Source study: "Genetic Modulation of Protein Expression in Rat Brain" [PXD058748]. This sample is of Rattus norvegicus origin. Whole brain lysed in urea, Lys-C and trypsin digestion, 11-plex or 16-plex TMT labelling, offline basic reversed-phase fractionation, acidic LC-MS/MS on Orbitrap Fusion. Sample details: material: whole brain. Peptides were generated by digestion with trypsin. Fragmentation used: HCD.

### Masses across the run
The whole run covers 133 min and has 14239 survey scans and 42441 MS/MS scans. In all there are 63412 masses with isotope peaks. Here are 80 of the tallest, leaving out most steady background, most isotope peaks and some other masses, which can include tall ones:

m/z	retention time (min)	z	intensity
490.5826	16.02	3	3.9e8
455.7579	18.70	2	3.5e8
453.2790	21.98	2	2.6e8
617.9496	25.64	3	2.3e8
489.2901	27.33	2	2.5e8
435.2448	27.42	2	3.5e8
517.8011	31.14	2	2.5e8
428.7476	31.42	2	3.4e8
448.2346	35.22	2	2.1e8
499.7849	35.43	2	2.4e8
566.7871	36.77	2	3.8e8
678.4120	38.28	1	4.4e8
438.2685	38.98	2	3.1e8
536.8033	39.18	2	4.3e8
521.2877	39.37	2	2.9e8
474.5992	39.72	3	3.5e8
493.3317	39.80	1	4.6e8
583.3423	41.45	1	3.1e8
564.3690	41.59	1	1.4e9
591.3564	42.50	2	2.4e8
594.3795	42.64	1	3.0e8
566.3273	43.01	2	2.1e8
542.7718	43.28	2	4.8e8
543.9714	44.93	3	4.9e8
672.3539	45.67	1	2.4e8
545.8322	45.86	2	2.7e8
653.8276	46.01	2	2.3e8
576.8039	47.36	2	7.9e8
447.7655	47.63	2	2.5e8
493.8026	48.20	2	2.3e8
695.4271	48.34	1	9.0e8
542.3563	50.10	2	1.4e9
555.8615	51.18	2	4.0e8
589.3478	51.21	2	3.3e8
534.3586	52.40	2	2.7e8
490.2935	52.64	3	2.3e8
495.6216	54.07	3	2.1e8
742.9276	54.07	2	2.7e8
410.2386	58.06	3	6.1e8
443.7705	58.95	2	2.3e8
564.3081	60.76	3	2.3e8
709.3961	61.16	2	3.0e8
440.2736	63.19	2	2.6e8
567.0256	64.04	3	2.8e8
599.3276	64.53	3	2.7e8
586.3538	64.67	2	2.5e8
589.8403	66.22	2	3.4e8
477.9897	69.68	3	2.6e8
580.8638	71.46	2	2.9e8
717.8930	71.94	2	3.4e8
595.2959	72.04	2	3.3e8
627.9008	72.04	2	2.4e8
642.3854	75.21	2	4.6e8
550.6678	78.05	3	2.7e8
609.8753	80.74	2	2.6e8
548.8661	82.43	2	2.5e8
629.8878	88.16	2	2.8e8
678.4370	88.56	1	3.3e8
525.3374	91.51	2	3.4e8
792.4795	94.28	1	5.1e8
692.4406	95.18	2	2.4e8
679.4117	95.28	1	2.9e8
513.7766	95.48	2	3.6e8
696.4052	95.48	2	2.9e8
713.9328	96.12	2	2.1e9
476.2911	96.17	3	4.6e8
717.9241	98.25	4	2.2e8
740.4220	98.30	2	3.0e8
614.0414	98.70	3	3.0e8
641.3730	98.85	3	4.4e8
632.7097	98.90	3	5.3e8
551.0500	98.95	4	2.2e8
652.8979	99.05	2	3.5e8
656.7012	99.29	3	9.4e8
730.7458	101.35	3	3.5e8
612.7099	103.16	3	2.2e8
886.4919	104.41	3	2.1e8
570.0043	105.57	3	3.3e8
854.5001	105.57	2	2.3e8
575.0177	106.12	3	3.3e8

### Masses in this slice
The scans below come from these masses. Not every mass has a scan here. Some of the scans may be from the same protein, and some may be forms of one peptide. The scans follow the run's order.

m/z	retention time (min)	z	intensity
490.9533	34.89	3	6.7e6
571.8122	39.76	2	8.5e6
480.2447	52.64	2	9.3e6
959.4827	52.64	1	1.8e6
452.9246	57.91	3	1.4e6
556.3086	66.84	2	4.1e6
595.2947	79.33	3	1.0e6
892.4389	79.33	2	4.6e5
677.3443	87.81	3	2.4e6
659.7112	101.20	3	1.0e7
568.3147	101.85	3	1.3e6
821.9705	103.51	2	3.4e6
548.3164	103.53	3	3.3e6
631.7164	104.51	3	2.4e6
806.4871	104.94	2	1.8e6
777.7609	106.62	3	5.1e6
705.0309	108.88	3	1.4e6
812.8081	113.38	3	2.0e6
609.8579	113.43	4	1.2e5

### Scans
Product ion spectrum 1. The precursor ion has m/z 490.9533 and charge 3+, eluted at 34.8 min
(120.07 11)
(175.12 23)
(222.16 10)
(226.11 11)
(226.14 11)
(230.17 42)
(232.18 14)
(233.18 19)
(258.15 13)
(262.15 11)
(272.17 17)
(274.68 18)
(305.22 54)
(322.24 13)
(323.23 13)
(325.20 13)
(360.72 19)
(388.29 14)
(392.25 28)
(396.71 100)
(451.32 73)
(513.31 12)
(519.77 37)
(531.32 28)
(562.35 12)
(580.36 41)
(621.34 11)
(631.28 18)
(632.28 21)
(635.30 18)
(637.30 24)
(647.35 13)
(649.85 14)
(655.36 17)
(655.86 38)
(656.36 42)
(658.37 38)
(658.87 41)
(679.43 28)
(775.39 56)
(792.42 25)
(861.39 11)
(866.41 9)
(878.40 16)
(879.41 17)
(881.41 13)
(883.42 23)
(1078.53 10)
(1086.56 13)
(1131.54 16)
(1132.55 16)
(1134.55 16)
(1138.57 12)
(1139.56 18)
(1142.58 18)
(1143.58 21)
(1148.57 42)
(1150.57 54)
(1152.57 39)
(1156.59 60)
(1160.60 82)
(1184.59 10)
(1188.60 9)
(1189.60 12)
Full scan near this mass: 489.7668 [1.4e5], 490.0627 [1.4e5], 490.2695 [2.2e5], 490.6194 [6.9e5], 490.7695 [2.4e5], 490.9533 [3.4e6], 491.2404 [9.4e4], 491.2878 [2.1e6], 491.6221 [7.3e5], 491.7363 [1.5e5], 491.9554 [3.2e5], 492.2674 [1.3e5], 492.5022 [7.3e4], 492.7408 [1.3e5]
Call: [+304.2071]-SREDVEK[+304.2071], probability 0.99
Fragment matches: y1 (451.32), y2 (580.36), y3 (679.43), b1 (392.25), b2 2+ (274.68), b4 (792.42), b4 2+ (396.71), y2-H2O (562.35), b2-NH3 (531.32), b4-NH3 (775.39), tag ion (305.22)

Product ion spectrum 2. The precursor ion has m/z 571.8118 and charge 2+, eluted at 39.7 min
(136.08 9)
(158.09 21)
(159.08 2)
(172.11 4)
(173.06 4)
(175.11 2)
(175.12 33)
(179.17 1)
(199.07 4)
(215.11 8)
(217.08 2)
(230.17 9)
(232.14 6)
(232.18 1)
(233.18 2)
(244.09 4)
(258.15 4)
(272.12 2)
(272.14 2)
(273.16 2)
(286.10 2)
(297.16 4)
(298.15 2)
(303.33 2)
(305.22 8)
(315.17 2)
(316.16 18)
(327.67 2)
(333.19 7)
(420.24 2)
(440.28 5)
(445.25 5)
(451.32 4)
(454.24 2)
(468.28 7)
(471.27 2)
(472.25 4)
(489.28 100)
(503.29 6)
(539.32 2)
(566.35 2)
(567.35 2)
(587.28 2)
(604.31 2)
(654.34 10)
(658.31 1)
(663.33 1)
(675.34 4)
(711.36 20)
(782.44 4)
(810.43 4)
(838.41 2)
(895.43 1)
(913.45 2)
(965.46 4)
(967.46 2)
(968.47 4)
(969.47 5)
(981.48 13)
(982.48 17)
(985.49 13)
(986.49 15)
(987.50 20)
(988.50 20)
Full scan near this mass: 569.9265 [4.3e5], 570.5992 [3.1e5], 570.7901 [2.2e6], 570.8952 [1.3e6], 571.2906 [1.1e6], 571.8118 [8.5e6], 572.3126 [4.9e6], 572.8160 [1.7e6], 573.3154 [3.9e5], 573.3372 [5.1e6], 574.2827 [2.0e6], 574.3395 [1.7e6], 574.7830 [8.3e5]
Call: [+304.2071]-YADGVTGR, probability 0.99
Fragment matches: y1 (175.12), y2 (232.14), y3 (333.19), y5 (489.28), y6 (604.31), y7 (675.34), b1 (468.28), b2 (539.32), b3 (654.34), b4 (711.36), b5 (810.43), y1-NH3 (158.09), y2-NH3 (215.11), y3-NH3 (316.16), y5-H2O (471.27), y5-NH3 (472.25), y6-NH3 (587.28), y7-NH3 (658.31), a1 (440.28), a5 (782.44), int(TG) (159.08), int(DG) (173.06), int(ADG) (244.09), int(GVT) (258.15), int(DGV) (272.12), int(GVTG) (315.17), imm(Y) (136.08), tag ion (305.22)

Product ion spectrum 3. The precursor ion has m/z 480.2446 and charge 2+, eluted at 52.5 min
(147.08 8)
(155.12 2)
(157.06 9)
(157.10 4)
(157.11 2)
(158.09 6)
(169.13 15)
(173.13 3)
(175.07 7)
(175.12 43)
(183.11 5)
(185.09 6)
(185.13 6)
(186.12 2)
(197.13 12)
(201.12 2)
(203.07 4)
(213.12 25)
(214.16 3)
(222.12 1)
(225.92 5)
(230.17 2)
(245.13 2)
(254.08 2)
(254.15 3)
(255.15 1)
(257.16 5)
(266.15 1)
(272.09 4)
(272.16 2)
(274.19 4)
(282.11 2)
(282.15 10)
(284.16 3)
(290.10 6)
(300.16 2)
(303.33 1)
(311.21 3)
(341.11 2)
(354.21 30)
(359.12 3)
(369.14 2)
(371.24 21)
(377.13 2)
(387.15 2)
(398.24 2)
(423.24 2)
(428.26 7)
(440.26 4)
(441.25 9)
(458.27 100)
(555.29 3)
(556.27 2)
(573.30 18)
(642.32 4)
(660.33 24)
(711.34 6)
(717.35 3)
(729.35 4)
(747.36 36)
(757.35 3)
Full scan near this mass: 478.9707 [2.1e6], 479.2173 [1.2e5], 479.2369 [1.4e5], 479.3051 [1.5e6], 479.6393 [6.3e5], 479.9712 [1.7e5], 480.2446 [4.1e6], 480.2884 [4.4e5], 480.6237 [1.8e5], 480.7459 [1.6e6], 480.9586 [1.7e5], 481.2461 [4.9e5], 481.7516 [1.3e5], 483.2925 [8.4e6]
Call: [+42.0106]-GLSSDSPVR, probability 0.99
Fragment matches: y1 (175.12), y2 (274.19), y3 (371.24), y4 (458.27), y5 (573.30), y6 (660.33), y7 (747.36), b2 (213.12), b3 (300.16), y1-H2O (157.11), y1-NH3 (158.09), y2-NH3 (257.16), y3-NH3 (354.21), y4-H2O (440.26), y4-NH3 (441.25), y5-H2O (555.29), y5-NH3 (556.27), y6-H2O (642.32), y7-H2O (729.35), b3-H2O (282.15), a2 (185.13), a3 (272.16), int(SS-CO) (147.08), int(SS-H2O) (157.06), int(SP-CO) (157.10), int(PV-CO) (169.13), int(LS-CO) (173.13), int(SS) (175.07), int(LS-H2O) (183.11), int(SP) (185.09), int(PV) (197.13), int(LS) (201.12), int(SD) (203.07), int(SPV-H2O) (266.15), int(SSD-H2O) (272.09), int(SPV) (284.16), int(SSD) (290.10), int(SSDS) (377.13), int(SDSP) (387.15)

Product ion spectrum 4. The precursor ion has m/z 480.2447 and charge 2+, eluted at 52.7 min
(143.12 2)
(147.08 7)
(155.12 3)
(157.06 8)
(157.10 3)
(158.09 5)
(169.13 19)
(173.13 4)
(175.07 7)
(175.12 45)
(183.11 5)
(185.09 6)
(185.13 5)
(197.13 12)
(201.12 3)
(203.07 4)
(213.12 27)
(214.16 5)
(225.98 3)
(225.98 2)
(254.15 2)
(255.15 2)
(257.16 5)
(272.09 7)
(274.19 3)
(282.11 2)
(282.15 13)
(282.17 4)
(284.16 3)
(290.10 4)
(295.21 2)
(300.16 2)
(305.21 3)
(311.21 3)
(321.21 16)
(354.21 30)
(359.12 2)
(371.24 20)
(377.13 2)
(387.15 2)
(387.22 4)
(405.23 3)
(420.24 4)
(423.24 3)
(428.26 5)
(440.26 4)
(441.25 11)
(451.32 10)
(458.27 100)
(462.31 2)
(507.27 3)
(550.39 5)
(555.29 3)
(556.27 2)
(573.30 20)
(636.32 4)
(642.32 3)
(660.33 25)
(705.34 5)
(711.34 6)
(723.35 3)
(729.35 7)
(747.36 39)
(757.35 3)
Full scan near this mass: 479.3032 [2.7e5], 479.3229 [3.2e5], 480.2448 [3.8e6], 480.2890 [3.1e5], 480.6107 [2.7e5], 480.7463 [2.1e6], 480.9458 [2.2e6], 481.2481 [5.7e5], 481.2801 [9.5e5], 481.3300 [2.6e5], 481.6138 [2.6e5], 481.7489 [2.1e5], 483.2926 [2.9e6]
The same precursor as scan 3 and at about the same time. The peaks in common include that scan's b3, y1, y2, y3, y4, y5, y6 and y7.
Call: [+42.0106]-GLSSDSPVR, probability 0.99
Fragment matches: y1 (175.12), y2 (274.19), y3 (371.24), y4 (458.27), y5 (573.30), y6 (660.33), y7 (747.36), b2 (213.12), b3 (300.16), y1-NH3 (158.09), y2-NH3 (257.16), y3-NH3 (354.21), y4-H2O (440.26), y4-NH3 (441.25), y5-H2O (555.29), y5-NH3 (556.27), y6-H2O (642.32), y7-H2O (729.35), b3-H2O (282.15), a2 (185.13), int(SS-CO) (147.08), int(SS-H2O) (157.06), int(SP-CO) (157.10), int(PV-CO) (169.13), int(LS-CO) (173.13), int(SS) (175.07), int(LS-H2O) (183.11), int(SP) (185.09), int(PV) (197.13), int(LS) (201.12), int(SD) (203.07), int(SSD-H2O) (272.09), int(SPV) (284.16), int(SSD) (290.10), int(SSDS) (377.13), int(SDSP) (387.15)

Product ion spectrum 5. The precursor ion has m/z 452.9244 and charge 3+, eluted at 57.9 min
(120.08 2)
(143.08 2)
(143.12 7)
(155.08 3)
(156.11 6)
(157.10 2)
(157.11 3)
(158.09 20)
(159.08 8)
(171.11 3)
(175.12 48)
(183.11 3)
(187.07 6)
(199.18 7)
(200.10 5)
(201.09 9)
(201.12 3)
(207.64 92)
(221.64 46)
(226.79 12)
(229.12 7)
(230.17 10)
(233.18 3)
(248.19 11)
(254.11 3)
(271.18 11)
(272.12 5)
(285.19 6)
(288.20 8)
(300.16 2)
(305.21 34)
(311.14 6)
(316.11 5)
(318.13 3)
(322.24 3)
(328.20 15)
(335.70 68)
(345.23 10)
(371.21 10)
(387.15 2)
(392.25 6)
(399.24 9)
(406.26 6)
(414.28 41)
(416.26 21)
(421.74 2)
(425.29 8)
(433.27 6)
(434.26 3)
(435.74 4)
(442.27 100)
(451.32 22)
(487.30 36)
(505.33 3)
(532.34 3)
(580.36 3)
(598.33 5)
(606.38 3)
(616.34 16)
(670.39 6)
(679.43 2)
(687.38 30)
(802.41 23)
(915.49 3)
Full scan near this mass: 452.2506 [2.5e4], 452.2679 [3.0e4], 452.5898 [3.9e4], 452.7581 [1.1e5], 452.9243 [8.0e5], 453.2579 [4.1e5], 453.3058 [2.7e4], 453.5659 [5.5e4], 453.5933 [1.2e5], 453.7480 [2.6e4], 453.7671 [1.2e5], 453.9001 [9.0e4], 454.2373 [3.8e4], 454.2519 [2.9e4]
Call: [+304.2071]-HLDAEAAGLR, probability 0.99
Fragment matches: y1 (175.12), y2 (288.20), y3 (345.23), y4 (416.26), y5 (487.30), y6 (616.34), y7 (687.38), y8 (802.41), y9 (915.49), b1 (442.27), b1 2+ (221.64), b3 (670.39), b3 2+ (335.70), b4 2+ (371.21), b5 2+ (435.74), y1-H2O (157.11), y1-NH3 (158.09), y2-NH3 (271.18), y3-NH3 (328.20), y4-NH3 (399.24), y6-H2O (598.33), a1 (414.28), int(AA) (143.08), int(GL-CO) (143.12), int(DA-CO) (159.08), int(GL) (171.11), int(DA) (187.07), int(AAG) (200.10), int(AE) (201.09), int(LD-CO) (201.12), int(LD) (229.12), int(AEA-H2O) (254.11), int(AEA) (272.12), int(LDA) (300.16), int(DAE) (316.11), int(DAEA) (387.15), tag ion (305.21)

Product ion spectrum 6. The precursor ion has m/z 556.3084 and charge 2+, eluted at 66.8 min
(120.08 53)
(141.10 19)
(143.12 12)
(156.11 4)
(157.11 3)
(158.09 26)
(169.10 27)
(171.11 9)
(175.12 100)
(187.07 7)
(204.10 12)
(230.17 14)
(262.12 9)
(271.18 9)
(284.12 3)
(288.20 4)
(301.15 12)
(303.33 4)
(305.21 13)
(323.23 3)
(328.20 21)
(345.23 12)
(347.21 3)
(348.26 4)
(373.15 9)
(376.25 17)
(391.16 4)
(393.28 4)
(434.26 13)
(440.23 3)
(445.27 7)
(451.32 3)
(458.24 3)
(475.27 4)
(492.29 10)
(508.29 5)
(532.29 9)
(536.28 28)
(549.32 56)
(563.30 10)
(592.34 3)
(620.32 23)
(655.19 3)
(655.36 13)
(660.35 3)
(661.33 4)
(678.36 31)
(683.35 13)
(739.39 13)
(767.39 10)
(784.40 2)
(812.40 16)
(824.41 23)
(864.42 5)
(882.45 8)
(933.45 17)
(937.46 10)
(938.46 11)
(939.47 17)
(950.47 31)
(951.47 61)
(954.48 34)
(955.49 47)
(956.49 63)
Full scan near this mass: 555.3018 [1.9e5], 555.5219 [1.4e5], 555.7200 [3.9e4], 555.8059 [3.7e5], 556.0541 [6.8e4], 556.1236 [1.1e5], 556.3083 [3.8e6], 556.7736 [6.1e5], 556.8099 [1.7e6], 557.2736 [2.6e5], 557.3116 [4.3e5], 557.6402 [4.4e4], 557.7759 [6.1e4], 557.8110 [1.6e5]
Call: [+304.2071]-EEGFGLR, probability 0.99
Fragment matches: y1 (175.12), y2 (288.20), y3 (345.23), y4 (492.29), y5 (549.32), y6 (678.36), b1 (434.26), b2 (563.30), b3 (620.32), b4 (767.39), b5 (824.41), y1-H2O (157.11), y1-NH3 (158.09), y2-NH3 (271.18), y3-NH3 (328.20), y4-NH3 (475.27), y5-NH3 (532.29), y6-H2O (660.35), y6-NH3 (661.33), a4 (739.39), int(GL-CO) (143.12), int(GL) (171.11), int(EG) (187.07), int(GFG) (262.12), int(EGFG) (391.16), imm(F) (120.08), tag ion (305.21)

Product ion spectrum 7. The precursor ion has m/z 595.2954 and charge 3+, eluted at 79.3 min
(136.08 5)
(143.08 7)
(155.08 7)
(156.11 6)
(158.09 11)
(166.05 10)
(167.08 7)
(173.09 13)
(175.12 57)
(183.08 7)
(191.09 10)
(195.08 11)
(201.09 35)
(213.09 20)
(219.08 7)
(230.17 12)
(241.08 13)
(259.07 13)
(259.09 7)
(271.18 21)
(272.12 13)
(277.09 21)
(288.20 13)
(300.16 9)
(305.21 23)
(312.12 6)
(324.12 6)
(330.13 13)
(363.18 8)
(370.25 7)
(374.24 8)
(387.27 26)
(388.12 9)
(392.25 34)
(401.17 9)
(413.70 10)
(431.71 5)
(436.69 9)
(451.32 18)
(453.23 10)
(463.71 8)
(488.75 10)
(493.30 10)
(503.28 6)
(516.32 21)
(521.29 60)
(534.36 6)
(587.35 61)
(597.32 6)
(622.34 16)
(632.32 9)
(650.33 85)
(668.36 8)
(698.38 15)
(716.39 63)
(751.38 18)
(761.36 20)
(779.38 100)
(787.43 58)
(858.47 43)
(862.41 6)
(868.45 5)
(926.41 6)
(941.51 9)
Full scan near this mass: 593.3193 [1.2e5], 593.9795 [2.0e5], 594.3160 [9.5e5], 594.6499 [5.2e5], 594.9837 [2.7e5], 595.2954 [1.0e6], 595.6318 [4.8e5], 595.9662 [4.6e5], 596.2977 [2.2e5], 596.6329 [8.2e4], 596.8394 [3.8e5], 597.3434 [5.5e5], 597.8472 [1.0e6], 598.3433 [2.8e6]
Call: [+304.2071]-SEEEM[+15.9949]AAEAEVLR, probability 0.99
Fragment matches: y1 (175.12), y2 (288.20), y3 (387.27), y4 (516.32), y5 (587.35), y6 (716.39), y7 (787.43), y8 (858.47), b1 (392.25), b2 (521.29), b3 (650.33), b4 (779.38), b5 (926.41), y1-NH3 (158.09), y2-NH3 (271.18), y3-NH3 (370.25), y6-H2O (698.38), y9-CH4SO (941.51), b2-H2O (503.28), b3-H2O (632.32), b4-H2O (761.36), b5-CH4SO (862.41), a2 (493.30), a3 (622.34), a4 (751.38), int(AA) (143.08), int(AE-CO) (173.09), int(AE-H2O) (183.08), int(M[+15.9949]A-CO) (191.09), int(AE) (201.09), int(M[+15.9949]A) (219.08), int(EE-H2O) (241.08), int(EM[+15.9949]-H2O) (259.07), int(EE) (259.09), int(AAE) (272.12), int(EM[+15.9949]) (277.09), int(AEV) (300.16), int(EAE-H2O) (312.12), int(EAE) (330.13), int(AEAE) (401.17), tag ion (305.21)

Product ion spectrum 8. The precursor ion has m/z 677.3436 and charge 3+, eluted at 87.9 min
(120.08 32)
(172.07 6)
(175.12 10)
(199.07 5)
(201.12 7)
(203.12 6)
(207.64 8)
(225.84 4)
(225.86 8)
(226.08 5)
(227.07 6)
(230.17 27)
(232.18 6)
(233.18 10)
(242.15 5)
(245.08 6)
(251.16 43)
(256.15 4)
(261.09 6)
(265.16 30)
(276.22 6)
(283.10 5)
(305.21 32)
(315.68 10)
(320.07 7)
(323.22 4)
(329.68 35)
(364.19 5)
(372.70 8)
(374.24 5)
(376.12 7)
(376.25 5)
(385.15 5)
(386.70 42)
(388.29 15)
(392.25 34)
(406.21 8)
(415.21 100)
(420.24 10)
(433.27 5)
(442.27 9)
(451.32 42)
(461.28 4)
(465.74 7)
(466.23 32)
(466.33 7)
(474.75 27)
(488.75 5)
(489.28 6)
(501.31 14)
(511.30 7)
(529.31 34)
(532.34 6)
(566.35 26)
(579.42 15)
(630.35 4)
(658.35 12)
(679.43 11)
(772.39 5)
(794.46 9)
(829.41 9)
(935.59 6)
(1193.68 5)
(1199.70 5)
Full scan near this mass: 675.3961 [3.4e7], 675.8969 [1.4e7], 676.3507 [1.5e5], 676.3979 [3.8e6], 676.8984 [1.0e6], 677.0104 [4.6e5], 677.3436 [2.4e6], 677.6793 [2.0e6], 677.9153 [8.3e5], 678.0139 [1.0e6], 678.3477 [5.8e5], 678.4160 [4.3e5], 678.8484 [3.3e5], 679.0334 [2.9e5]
Call: [+304.2071]-SHENGFMEDLDK[+304.2071], probability 0.99
Fragment matches: y1 (451.32), y2 (566.35), y3 (679.43), y4 (794.46), b1 (392.25), b2 (529.31), b2 2+ (265.16), b3 (658.35), b3 2+ (329.68), b4 (772.39), b4 2+ (386.70), b5 (829.41), b5 2+ (415.21), b6 2+ (488.75), b2-H2O (511.30), b2-H2O 2+ (256.15), b5-H2O 2+ (406.21), a2 (501.31), a3 (630.35), int(NG) (172.07), int(ED-H2O) (227.07), int(ED) (245.08), int(ME) (261.09), int(MED) (376.12), imm(F) (120.08), tag ion (305.21)

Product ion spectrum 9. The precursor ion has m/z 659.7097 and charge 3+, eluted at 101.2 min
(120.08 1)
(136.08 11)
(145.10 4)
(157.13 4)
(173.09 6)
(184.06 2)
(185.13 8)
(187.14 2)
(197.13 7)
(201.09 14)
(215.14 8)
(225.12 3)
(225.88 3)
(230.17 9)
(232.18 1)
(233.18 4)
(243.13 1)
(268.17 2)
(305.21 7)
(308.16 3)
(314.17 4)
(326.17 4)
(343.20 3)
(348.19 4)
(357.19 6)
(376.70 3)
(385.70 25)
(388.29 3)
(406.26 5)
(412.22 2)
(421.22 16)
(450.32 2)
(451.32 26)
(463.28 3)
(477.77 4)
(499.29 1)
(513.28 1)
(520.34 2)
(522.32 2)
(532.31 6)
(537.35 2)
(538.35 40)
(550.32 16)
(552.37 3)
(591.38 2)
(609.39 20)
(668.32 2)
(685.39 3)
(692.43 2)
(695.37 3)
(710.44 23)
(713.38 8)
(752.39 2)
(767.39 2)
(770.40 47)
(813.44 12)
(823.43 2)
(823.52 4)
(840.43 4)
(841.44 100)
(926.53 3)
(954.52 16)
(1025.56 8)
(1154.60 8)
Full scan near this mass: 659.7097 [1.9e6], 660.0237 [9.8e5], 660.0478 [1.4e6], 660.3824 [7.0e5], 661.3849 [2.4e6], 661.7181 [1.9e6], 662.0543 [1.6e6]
Call: [+304.2071]-TGSYGALAEITASK[+304.2071], probability 0.99
Fragment matches: y1 (451.32), y2 (538.35), y3 (609.39), y4 (710.44), y5 (823.52), b1 (406.26), b2 (463.28), b3 (550.32), b4 (713.38), b5 (770.40), b6 (841.44), b7 (954.52), b8 (1025.56), b9 (1154.60), y2-H2O (520.34), y3-H2O (591.38), y4-H2O (692.43), b3-H2O (532.31), b4-H2O (695.37), b5-H2O (752.39), b6-H2O (823.43), a3 (522.32), a4 (685.39), a6 (813.44), a7 (926.53), int(TA-CO) (145.10), int(AL-CO) (157.13), int(TA) (173.09), int(AL) (185.13), int(IT-CO) (187.14), int(IT-H2O) (197.13), int(AE) (201.09), int(IT) (215.14), int(EI-H2O) (225.12), int(EI) (243.13), int(LAE) (314.17), imm(Y) (136.08), tag ion (305.21)

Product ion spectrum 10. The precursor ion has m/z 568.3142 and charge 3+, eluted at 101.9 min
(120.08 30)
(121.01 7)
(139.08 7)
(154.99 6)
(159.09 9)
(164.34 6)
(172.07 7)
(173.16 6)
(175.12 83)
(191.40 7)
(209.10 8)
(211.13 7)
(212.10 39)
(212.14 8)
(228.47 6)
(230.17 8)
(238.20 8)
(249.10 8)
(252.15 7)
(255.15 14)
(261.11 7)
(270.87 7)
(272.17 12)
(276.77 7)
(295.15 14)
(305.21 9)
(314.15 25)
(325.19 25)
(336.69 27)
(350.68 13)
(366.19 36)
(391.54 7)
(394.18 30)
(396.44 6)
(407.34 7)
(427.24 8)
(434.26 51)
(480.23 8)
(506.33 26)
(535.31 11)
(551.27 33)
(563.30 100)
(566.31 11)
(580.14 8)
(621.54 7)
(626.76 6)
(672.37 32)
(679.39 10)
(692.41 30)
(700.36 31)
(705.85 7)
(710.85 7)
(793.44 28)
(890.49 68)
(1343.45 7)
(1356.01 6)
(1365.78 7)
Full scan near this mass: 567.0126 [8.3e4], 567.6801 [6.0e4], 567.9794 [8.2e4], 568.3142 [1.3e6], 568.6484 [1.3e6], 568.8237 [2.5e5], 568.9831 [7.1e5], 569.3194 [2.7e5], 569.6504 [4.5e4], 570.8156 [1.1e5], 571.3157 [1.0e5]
Call: [+304.2071]-EEHLPNLFFPR, probability 0.99
Fragment matches: y1 (175.12), y2 (272.17), y4 (566.31), y5 (679.39), y6 (793.44), y7 (890.49), b1 (434.26), b2 (563.30), b3 (700.36), b3 2+ (350.68), y2-NH3 (255.15), a2 (535.31), a3 (672.37), int(PN) (212.10), int(LPN) (325.19), imm(F) (120.08), tag ion (305.21)

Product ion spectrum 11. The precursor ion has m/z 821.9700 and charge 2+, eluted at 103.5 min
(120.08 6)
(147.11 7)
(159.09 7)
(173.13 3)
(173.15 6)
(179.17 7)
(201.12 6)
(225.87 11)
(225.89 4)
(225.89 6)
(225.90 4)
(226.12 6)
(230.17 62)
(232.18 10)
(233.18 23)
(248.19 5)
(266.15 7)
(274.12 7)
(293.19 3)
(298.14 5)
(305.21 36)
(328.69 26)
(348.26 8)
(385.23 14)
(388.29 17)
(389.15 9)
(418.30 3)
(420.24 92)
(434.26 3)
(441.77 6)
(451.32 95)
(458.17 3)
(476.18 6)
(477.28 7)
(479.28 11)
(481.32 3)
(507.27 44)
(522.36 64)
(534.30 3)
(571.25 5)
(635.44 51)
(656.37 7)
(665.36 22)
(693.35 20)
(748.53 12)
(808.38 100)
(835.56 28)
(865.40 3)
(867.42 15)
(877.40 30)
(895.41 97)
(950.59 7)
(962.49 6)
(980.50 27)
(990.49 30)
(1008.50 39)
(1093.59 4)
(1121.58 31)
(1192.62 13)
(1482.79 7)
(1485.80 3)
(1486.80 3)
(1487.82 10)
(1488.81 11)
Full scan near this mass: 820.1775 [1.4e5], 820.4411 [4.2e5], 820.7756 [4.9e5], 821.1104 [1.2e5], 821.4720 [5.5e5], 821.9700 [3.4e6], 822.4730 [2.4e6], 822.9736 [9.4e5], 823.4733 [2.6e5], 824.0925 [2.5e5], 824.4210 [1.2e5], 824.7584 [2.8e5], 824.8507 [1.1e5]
Call: [+304.2071]-DSWDSILAK[+304.2071], probability 0.99
Fragment matches: y1 (451.32), y2 (522.36), y3 (635.44), y4 (748.53), y5 (835.56), y6 (950.59), b1 (420.24), b2 (507.27), b3 (693.35), b4 (808.38), b5 (895.41), b6 (1008.50), b7 (1121.58), b8 (1192.62), b5-H2O (877.40), b6-H2O (990.49), a2 (479.28), a3 (665.36), a5 (867.42), a6 (980.50), a7 (1093.59), int(SI-CO) (173.13), int(SI) (201.12), int(SW) (274.12), int(SWD) (389.15), int(SWDS) (476.18), imm(W) (159.09), tag ion (305.21)

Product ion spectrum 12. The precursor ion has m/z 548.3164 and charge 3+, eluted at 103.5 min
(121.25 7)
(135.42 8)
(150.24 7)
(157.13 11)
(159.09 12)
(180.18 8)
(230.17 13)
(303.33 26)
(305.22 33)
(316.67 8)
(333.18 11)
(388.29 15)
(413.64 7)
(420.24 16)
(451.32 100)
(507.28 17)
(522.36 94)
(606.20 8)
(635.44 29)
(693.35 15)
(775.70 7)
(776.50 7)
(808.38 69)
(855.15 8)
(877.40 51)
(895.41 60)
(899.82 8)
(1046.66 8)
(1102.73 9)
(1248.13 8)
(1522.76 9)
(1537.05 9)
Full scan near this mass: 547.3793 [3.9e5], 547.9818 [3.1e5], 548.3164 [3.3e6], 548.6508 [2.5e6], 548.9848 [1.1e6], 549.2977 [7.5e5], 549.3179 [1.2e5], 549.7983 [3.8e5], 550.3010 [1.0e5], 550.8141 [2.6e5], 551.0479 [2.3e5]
The same neutral mass as scan 11, in a different charge state and at about the same time. Recurring here: that scan's b1, b2, b3, b4, b5, y1, y2 and y3.
Call: [+304.2071]-DSWDSILAK[+304.2071], probability 0.99
Fragment matches: y1 (451.32), y2 (522.36), y3 (635.44), b1 (420.24), b2 (507.28), b3 (693.35), b4 (808.38), b5 (895.41), b5-H2O (877.40), imm(W) (159.09), tag ion (305.22)

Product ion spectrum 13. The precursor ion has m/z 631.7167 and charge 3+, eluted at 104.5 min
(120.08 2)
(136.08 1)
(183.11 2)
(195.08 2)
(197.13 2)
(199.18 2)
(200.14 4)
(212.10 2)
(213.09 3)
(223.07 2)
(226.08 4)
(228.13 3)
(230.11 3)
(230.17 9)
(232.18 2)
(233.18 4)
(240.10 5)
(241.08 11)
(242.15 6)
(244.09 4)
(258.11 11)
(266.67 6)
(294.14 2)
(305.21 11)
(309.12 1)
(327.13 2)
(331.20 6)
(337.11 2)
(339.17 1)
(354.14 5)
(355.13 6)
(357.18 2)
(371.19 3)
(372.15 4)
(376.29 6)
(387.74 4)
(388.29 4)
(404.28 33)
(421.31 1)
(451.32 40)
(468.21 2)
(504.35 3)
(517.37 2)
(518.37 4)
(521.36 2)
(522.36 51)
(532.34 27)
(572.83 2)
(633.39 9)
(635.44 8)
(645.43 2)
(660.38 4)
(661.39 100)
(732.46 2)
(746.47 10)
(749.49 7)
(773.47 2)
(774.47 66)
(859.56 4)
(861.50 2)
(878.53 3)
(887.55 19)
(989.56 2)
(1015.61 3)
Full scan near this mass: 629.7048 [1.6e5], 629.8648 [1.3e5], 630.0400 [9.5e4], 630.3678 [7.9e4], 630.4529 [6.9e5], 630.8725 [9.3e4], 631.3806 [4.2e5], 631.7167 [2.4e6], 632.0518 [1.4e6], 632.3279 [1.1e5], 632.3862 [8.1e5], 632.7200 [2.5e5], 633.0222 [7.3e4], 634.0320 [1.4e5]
Call: [+304.2071]-VQELIQENLAK[+304.2071], probability 0.99
Fragment matches: y1 (451.32), y2 (522.36), y3 (635.44), y4 (749.49), y5 (878.53), b1 (404.28), b2 (532.34), b3 (661.39), b4 (774.47), b5 (887.55), b6 (1015.61), y4-NH3 (732.46), y5-NH3 (861.50), y6-NH3 (989.56), a1 (376.29), a2 (504.35), a3 (633.39), a4 (746.47), a5 (859.56), int(NL-CO) (200.14), int(EN-H2O) (226.08), int(NL) (228.13), int(QE-CO) (230.11), int(QE-H2O) (240.10), int(IQ) (242.15), int(EN) (244.09), int(QE) (258.11), int(ENL-H2O) (339.17), int(QEN-H2O) (354.14), int(ENL) (357.18), int(QEL) (371.19), int(QEN) (372.15), tag ion (305.21)

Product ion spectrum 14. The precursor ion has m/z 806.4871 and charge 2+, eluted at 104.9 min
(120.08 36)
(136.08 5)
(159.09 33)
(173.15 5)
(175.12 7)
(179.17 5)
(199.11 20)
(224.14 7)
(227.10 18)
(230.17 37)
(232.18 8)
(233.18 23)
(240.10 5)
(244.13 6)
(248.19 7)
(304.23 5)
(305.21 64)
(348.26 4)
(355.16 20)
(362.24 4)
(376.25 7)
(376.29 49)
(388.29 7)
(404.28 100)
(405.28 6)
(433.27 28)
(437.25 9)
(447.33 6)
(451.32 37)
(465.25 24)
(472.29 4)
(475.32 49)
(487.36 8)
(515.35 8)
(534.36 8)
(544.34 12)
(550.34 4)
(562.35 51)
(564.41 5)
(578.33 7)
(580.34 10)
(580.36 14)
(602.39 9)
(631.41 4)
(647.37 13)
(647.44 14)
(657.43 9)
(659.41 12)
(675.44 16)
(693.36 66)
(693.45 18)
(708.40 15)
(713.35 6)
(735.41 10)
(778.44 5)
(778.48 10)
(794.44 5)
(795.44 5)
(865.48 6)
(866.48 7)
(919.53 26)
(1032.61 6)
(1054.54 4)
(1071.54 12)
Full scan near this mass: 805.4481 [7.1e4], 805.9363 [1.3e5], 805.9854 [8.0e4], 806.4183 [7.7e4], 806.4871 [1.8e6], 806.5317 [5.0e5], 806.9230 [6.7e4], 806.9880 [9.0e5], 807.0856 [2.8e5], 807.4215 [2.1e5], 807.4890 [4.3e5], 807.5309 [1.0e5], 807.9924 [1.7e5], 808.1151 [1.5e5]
Call: [+304.2071]-C[+57.0215]IDILIEK[+304.2071], probability 0.75
Fragment matches: y1 (451.32), y2 (580.36), y3 (693.45), b1 (465.25), b2 (578.33), b3 (693.36), b5 (919.53), b6 (1032.61), y2-H2O (562.35), y3-H2O (675.44), a1 (437.25), a2 (550.34), tag ion (305.21)

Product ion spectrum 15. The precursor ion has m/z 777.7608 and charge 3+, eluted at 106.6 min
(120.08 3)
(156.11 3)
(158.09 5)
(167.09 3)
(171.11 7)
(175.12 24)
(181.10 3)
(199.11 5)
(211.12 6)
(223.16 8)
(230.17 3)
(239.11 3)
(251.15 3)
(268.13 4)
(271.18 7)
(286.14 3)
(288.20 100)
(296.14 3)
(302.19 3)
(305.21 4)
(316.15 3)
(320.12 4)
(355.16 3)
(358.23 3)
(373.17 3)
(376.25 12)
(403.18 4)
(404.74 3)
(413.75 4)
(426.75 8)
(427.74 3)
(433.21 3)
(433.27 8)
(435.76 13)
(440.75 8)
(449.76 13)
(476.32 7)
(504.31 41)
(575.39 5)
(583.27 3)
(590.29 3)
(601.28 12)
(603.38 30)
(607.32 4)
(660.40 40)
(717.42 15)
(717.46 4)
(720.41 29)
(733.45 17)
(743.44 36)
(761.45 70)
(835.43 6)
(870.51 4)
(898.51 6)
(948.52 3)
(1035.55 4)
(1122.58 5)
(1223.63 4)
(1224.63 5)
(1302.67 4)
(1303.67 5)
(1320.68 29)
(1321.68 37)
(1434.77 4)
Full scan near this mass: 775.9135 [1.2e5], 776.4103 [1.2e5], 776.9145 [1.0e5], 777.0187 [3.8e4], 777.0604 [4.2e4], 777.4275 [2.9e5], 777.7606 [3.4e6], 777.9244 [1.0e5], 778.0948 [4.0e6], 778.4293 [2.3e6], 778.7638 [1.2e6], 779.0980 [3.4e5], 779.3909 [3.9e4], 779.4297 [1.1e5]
Call: [+304.2071]-AGAVGTHLPTSSLDIFGDLR, probability 0.99
Fragment matches: y1 (175.12), y2 (288.20), y5 (607.32), y6 (720.41), y7 (835.43), y8 (948.52), y9 (1035.55), y10 (1122.58), y11 (1223.63), y12 (1320.68), b1 (376.25), b2 (433.27), b3 (504.31), b4 (603.38), b5 (660.40), b6 (761.45), b7 (898.51), b7 2+ (449.76), y1-NH3 (158.09), y2-NH3 (271.18), y5-NH3 (590.29), y12-H2O (1302.67), b6-H2O (743.44), b7-H2O 2+ (440.75), a3 (476.32), a4 (575.39), a6 (733.45), a7 (870.51), int(AV) (171.11), int(PT-H2O) (181.10), int(PT) (199.11), int(TH-CO) (211.12), int(HL-CO) (223.16), int(TH) (239.11), int(HL) (251.15), int(PTS-H2O) (268.13), int(PTS) (286.14), int(GTH) (296.14), int(SLD) (316.15), int(FGD) (320.12), int(PTSS) (373.17), int(SSLD) (403.18), int(DIFG) (433.21), int(PTSSLD) (601.28), imm(F) (120.08), tag ion (305.21), y11 isotope (1224.63), y12-H2O isotope (1303.67), y12 isotope (1321.68)

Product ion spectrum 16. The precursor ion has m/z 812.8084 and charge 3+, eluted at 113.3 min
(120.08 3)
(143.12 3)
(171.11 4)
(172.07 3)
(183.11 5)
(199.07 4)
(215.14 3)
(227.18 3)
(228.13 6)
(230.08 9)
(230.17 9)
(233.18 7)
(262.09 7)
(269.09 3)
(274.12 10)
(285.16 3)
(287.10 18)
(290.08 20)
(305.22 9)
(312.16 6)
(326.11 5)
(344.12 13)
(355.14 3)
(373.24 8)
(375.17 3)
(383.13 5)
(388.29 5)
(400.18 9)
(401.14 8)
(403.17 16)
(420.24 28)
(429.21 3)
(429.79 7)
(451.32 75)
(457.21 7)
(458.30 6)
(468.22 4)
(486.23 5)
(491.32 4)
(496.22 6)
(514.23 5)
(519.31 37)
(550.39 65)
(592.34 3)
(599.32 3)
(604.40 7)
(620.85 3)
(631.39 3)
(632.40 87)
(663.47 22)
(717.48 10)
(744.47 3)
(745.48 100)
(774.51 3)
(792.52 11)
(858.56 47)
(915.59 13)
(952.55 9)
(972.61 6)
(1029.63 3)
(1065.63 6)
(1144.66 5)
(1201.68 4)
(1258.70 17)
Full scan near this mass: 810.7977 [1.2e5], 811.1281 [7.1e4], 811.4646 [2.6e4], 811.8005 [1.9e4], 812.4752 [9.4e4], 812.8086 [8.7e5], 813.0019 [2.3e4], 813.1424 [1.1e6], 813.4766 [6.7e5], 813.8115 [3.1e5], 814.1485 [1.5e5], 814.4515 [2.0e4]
Call: [+304.2071]-DVLILGGGDGGILC[+57.0215]EIVK[+304.2071], probability 0.99
Fragment matches: y1 (451.32), y2 (550.39), y3 (663.47), y4 (792.52), y5 (952.55), y6 (1065.63), b1 (420.24), b2 (519.31), b3 (632.40), b4 (745.48), b5 (858.56), b6 (915.59), b7 (972.61), b8 (1029.63), b9 (1144.66), b10 (1201.68), b11 (1258.70), y4-H2O (774.51), a2 (491.32), a3 (604.40), a4 (717.48), int(LG-CO) (143.12), int(LG) (171.11), int(GGG) (172.07), int(LI) (227.18), int(LGG) (228.13), int(GGD) (230.08), int(C[+57.0215]E-CO) (262.09), int(LC[+57.0215]) (274.12), int(LGGG) (285.16), int(GGGD) (287.10), int(C[+57.0215]E) (290.08), int(LC[+57.0215]E) (403.17), tag ion (305.22)

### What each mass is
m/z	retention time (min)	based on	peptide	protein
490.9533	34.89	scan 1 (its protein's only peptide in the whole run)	[+304.2071]-SREDVEK[+304.2071]	Arhgap25 (rests on one peptide)
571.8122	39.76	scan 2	[+304.2071]-YADGVTGR	Grin1
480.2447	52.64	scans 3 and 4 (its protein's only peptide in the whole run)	[+42.0106]-GLSSDSPVR	Cisd1 (rests on one peptide)
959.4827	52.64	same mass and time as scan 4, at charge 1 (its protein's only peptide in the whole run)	[+42.0106]-GLSSDSPVR	Cisd1 (rests on one peptide)
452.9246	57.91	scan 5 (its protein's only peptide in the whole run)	[+304.2071]-HLDAEAAGLR	Lzts2 (rests on one peptide)
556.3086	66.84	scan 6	[+304.2071]-EEGFGLR	Setd3
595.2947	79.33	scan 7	[+304.2071]-SEEEM[+15.9949]AAEAEVLR	Fhit
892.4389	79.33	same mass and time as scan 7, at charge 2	[+304.2071]-SEEEM[+15.9949]AAEAEVLR	Fhit
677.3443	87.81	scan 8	[+304.2071]-SHENGFMEDLDK[+304.2071]	Grin1
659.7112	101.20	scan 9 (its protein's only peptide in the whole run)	[+304.2071]-TGSYGALAEITASK[+304.2071]	Ppp1r12a (rests on one peptide)
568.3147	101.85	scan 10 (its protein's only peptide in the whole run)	[+304.2071]-EEHLPNLFFPR	Olfml1 (rests on one peptide)
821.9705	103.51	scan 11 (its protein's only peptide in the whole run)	[+304.2071]-DSWDSILAK[+304.2071]	Tbc1d13 (rests on one peptide)
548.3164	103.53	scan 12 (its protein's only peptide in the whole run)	[+304.2071]-DSWDSILAK[+304.2071]	Tbc1d13 (rests on one peptide)
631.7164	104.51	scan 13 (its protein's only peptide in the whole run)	[+304.2071]-VQELIQENLAK[+304.2071]	Sbf2 (rests on one peptide)
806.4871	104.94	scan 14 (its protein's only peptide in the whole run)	[+304.2071]-C[+57.0215]IDILIEK[+304.2071] (uncertain)	Cul1, if the peptide is right (rests on one peptide)
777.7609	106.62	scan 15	[+304.2071]-AGAVGTHLPTSSLDIFGDLR	Sec11c
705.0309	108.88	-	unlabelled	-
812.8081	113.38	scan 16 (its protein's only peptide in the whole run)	[+304.2071]-DVLILGGGDGGILC[+57.0215]EIVK[+304.2071]	Sms (rests on one peptide)
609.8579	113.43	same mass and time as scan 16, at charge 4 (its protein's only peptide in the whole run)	[+304.2071]-DVLILGGGDGGILC[+57.0215]EIVK[+304.2071]	Sms (rests on one peptide)

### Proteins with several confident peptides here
- Scans 2 and 8: 2 peptides of Glutamate receptor ionotropic, NMDA 1 (Grin1, P35439). These scans cover residues 330-337 and 779-790 of its 938 residues.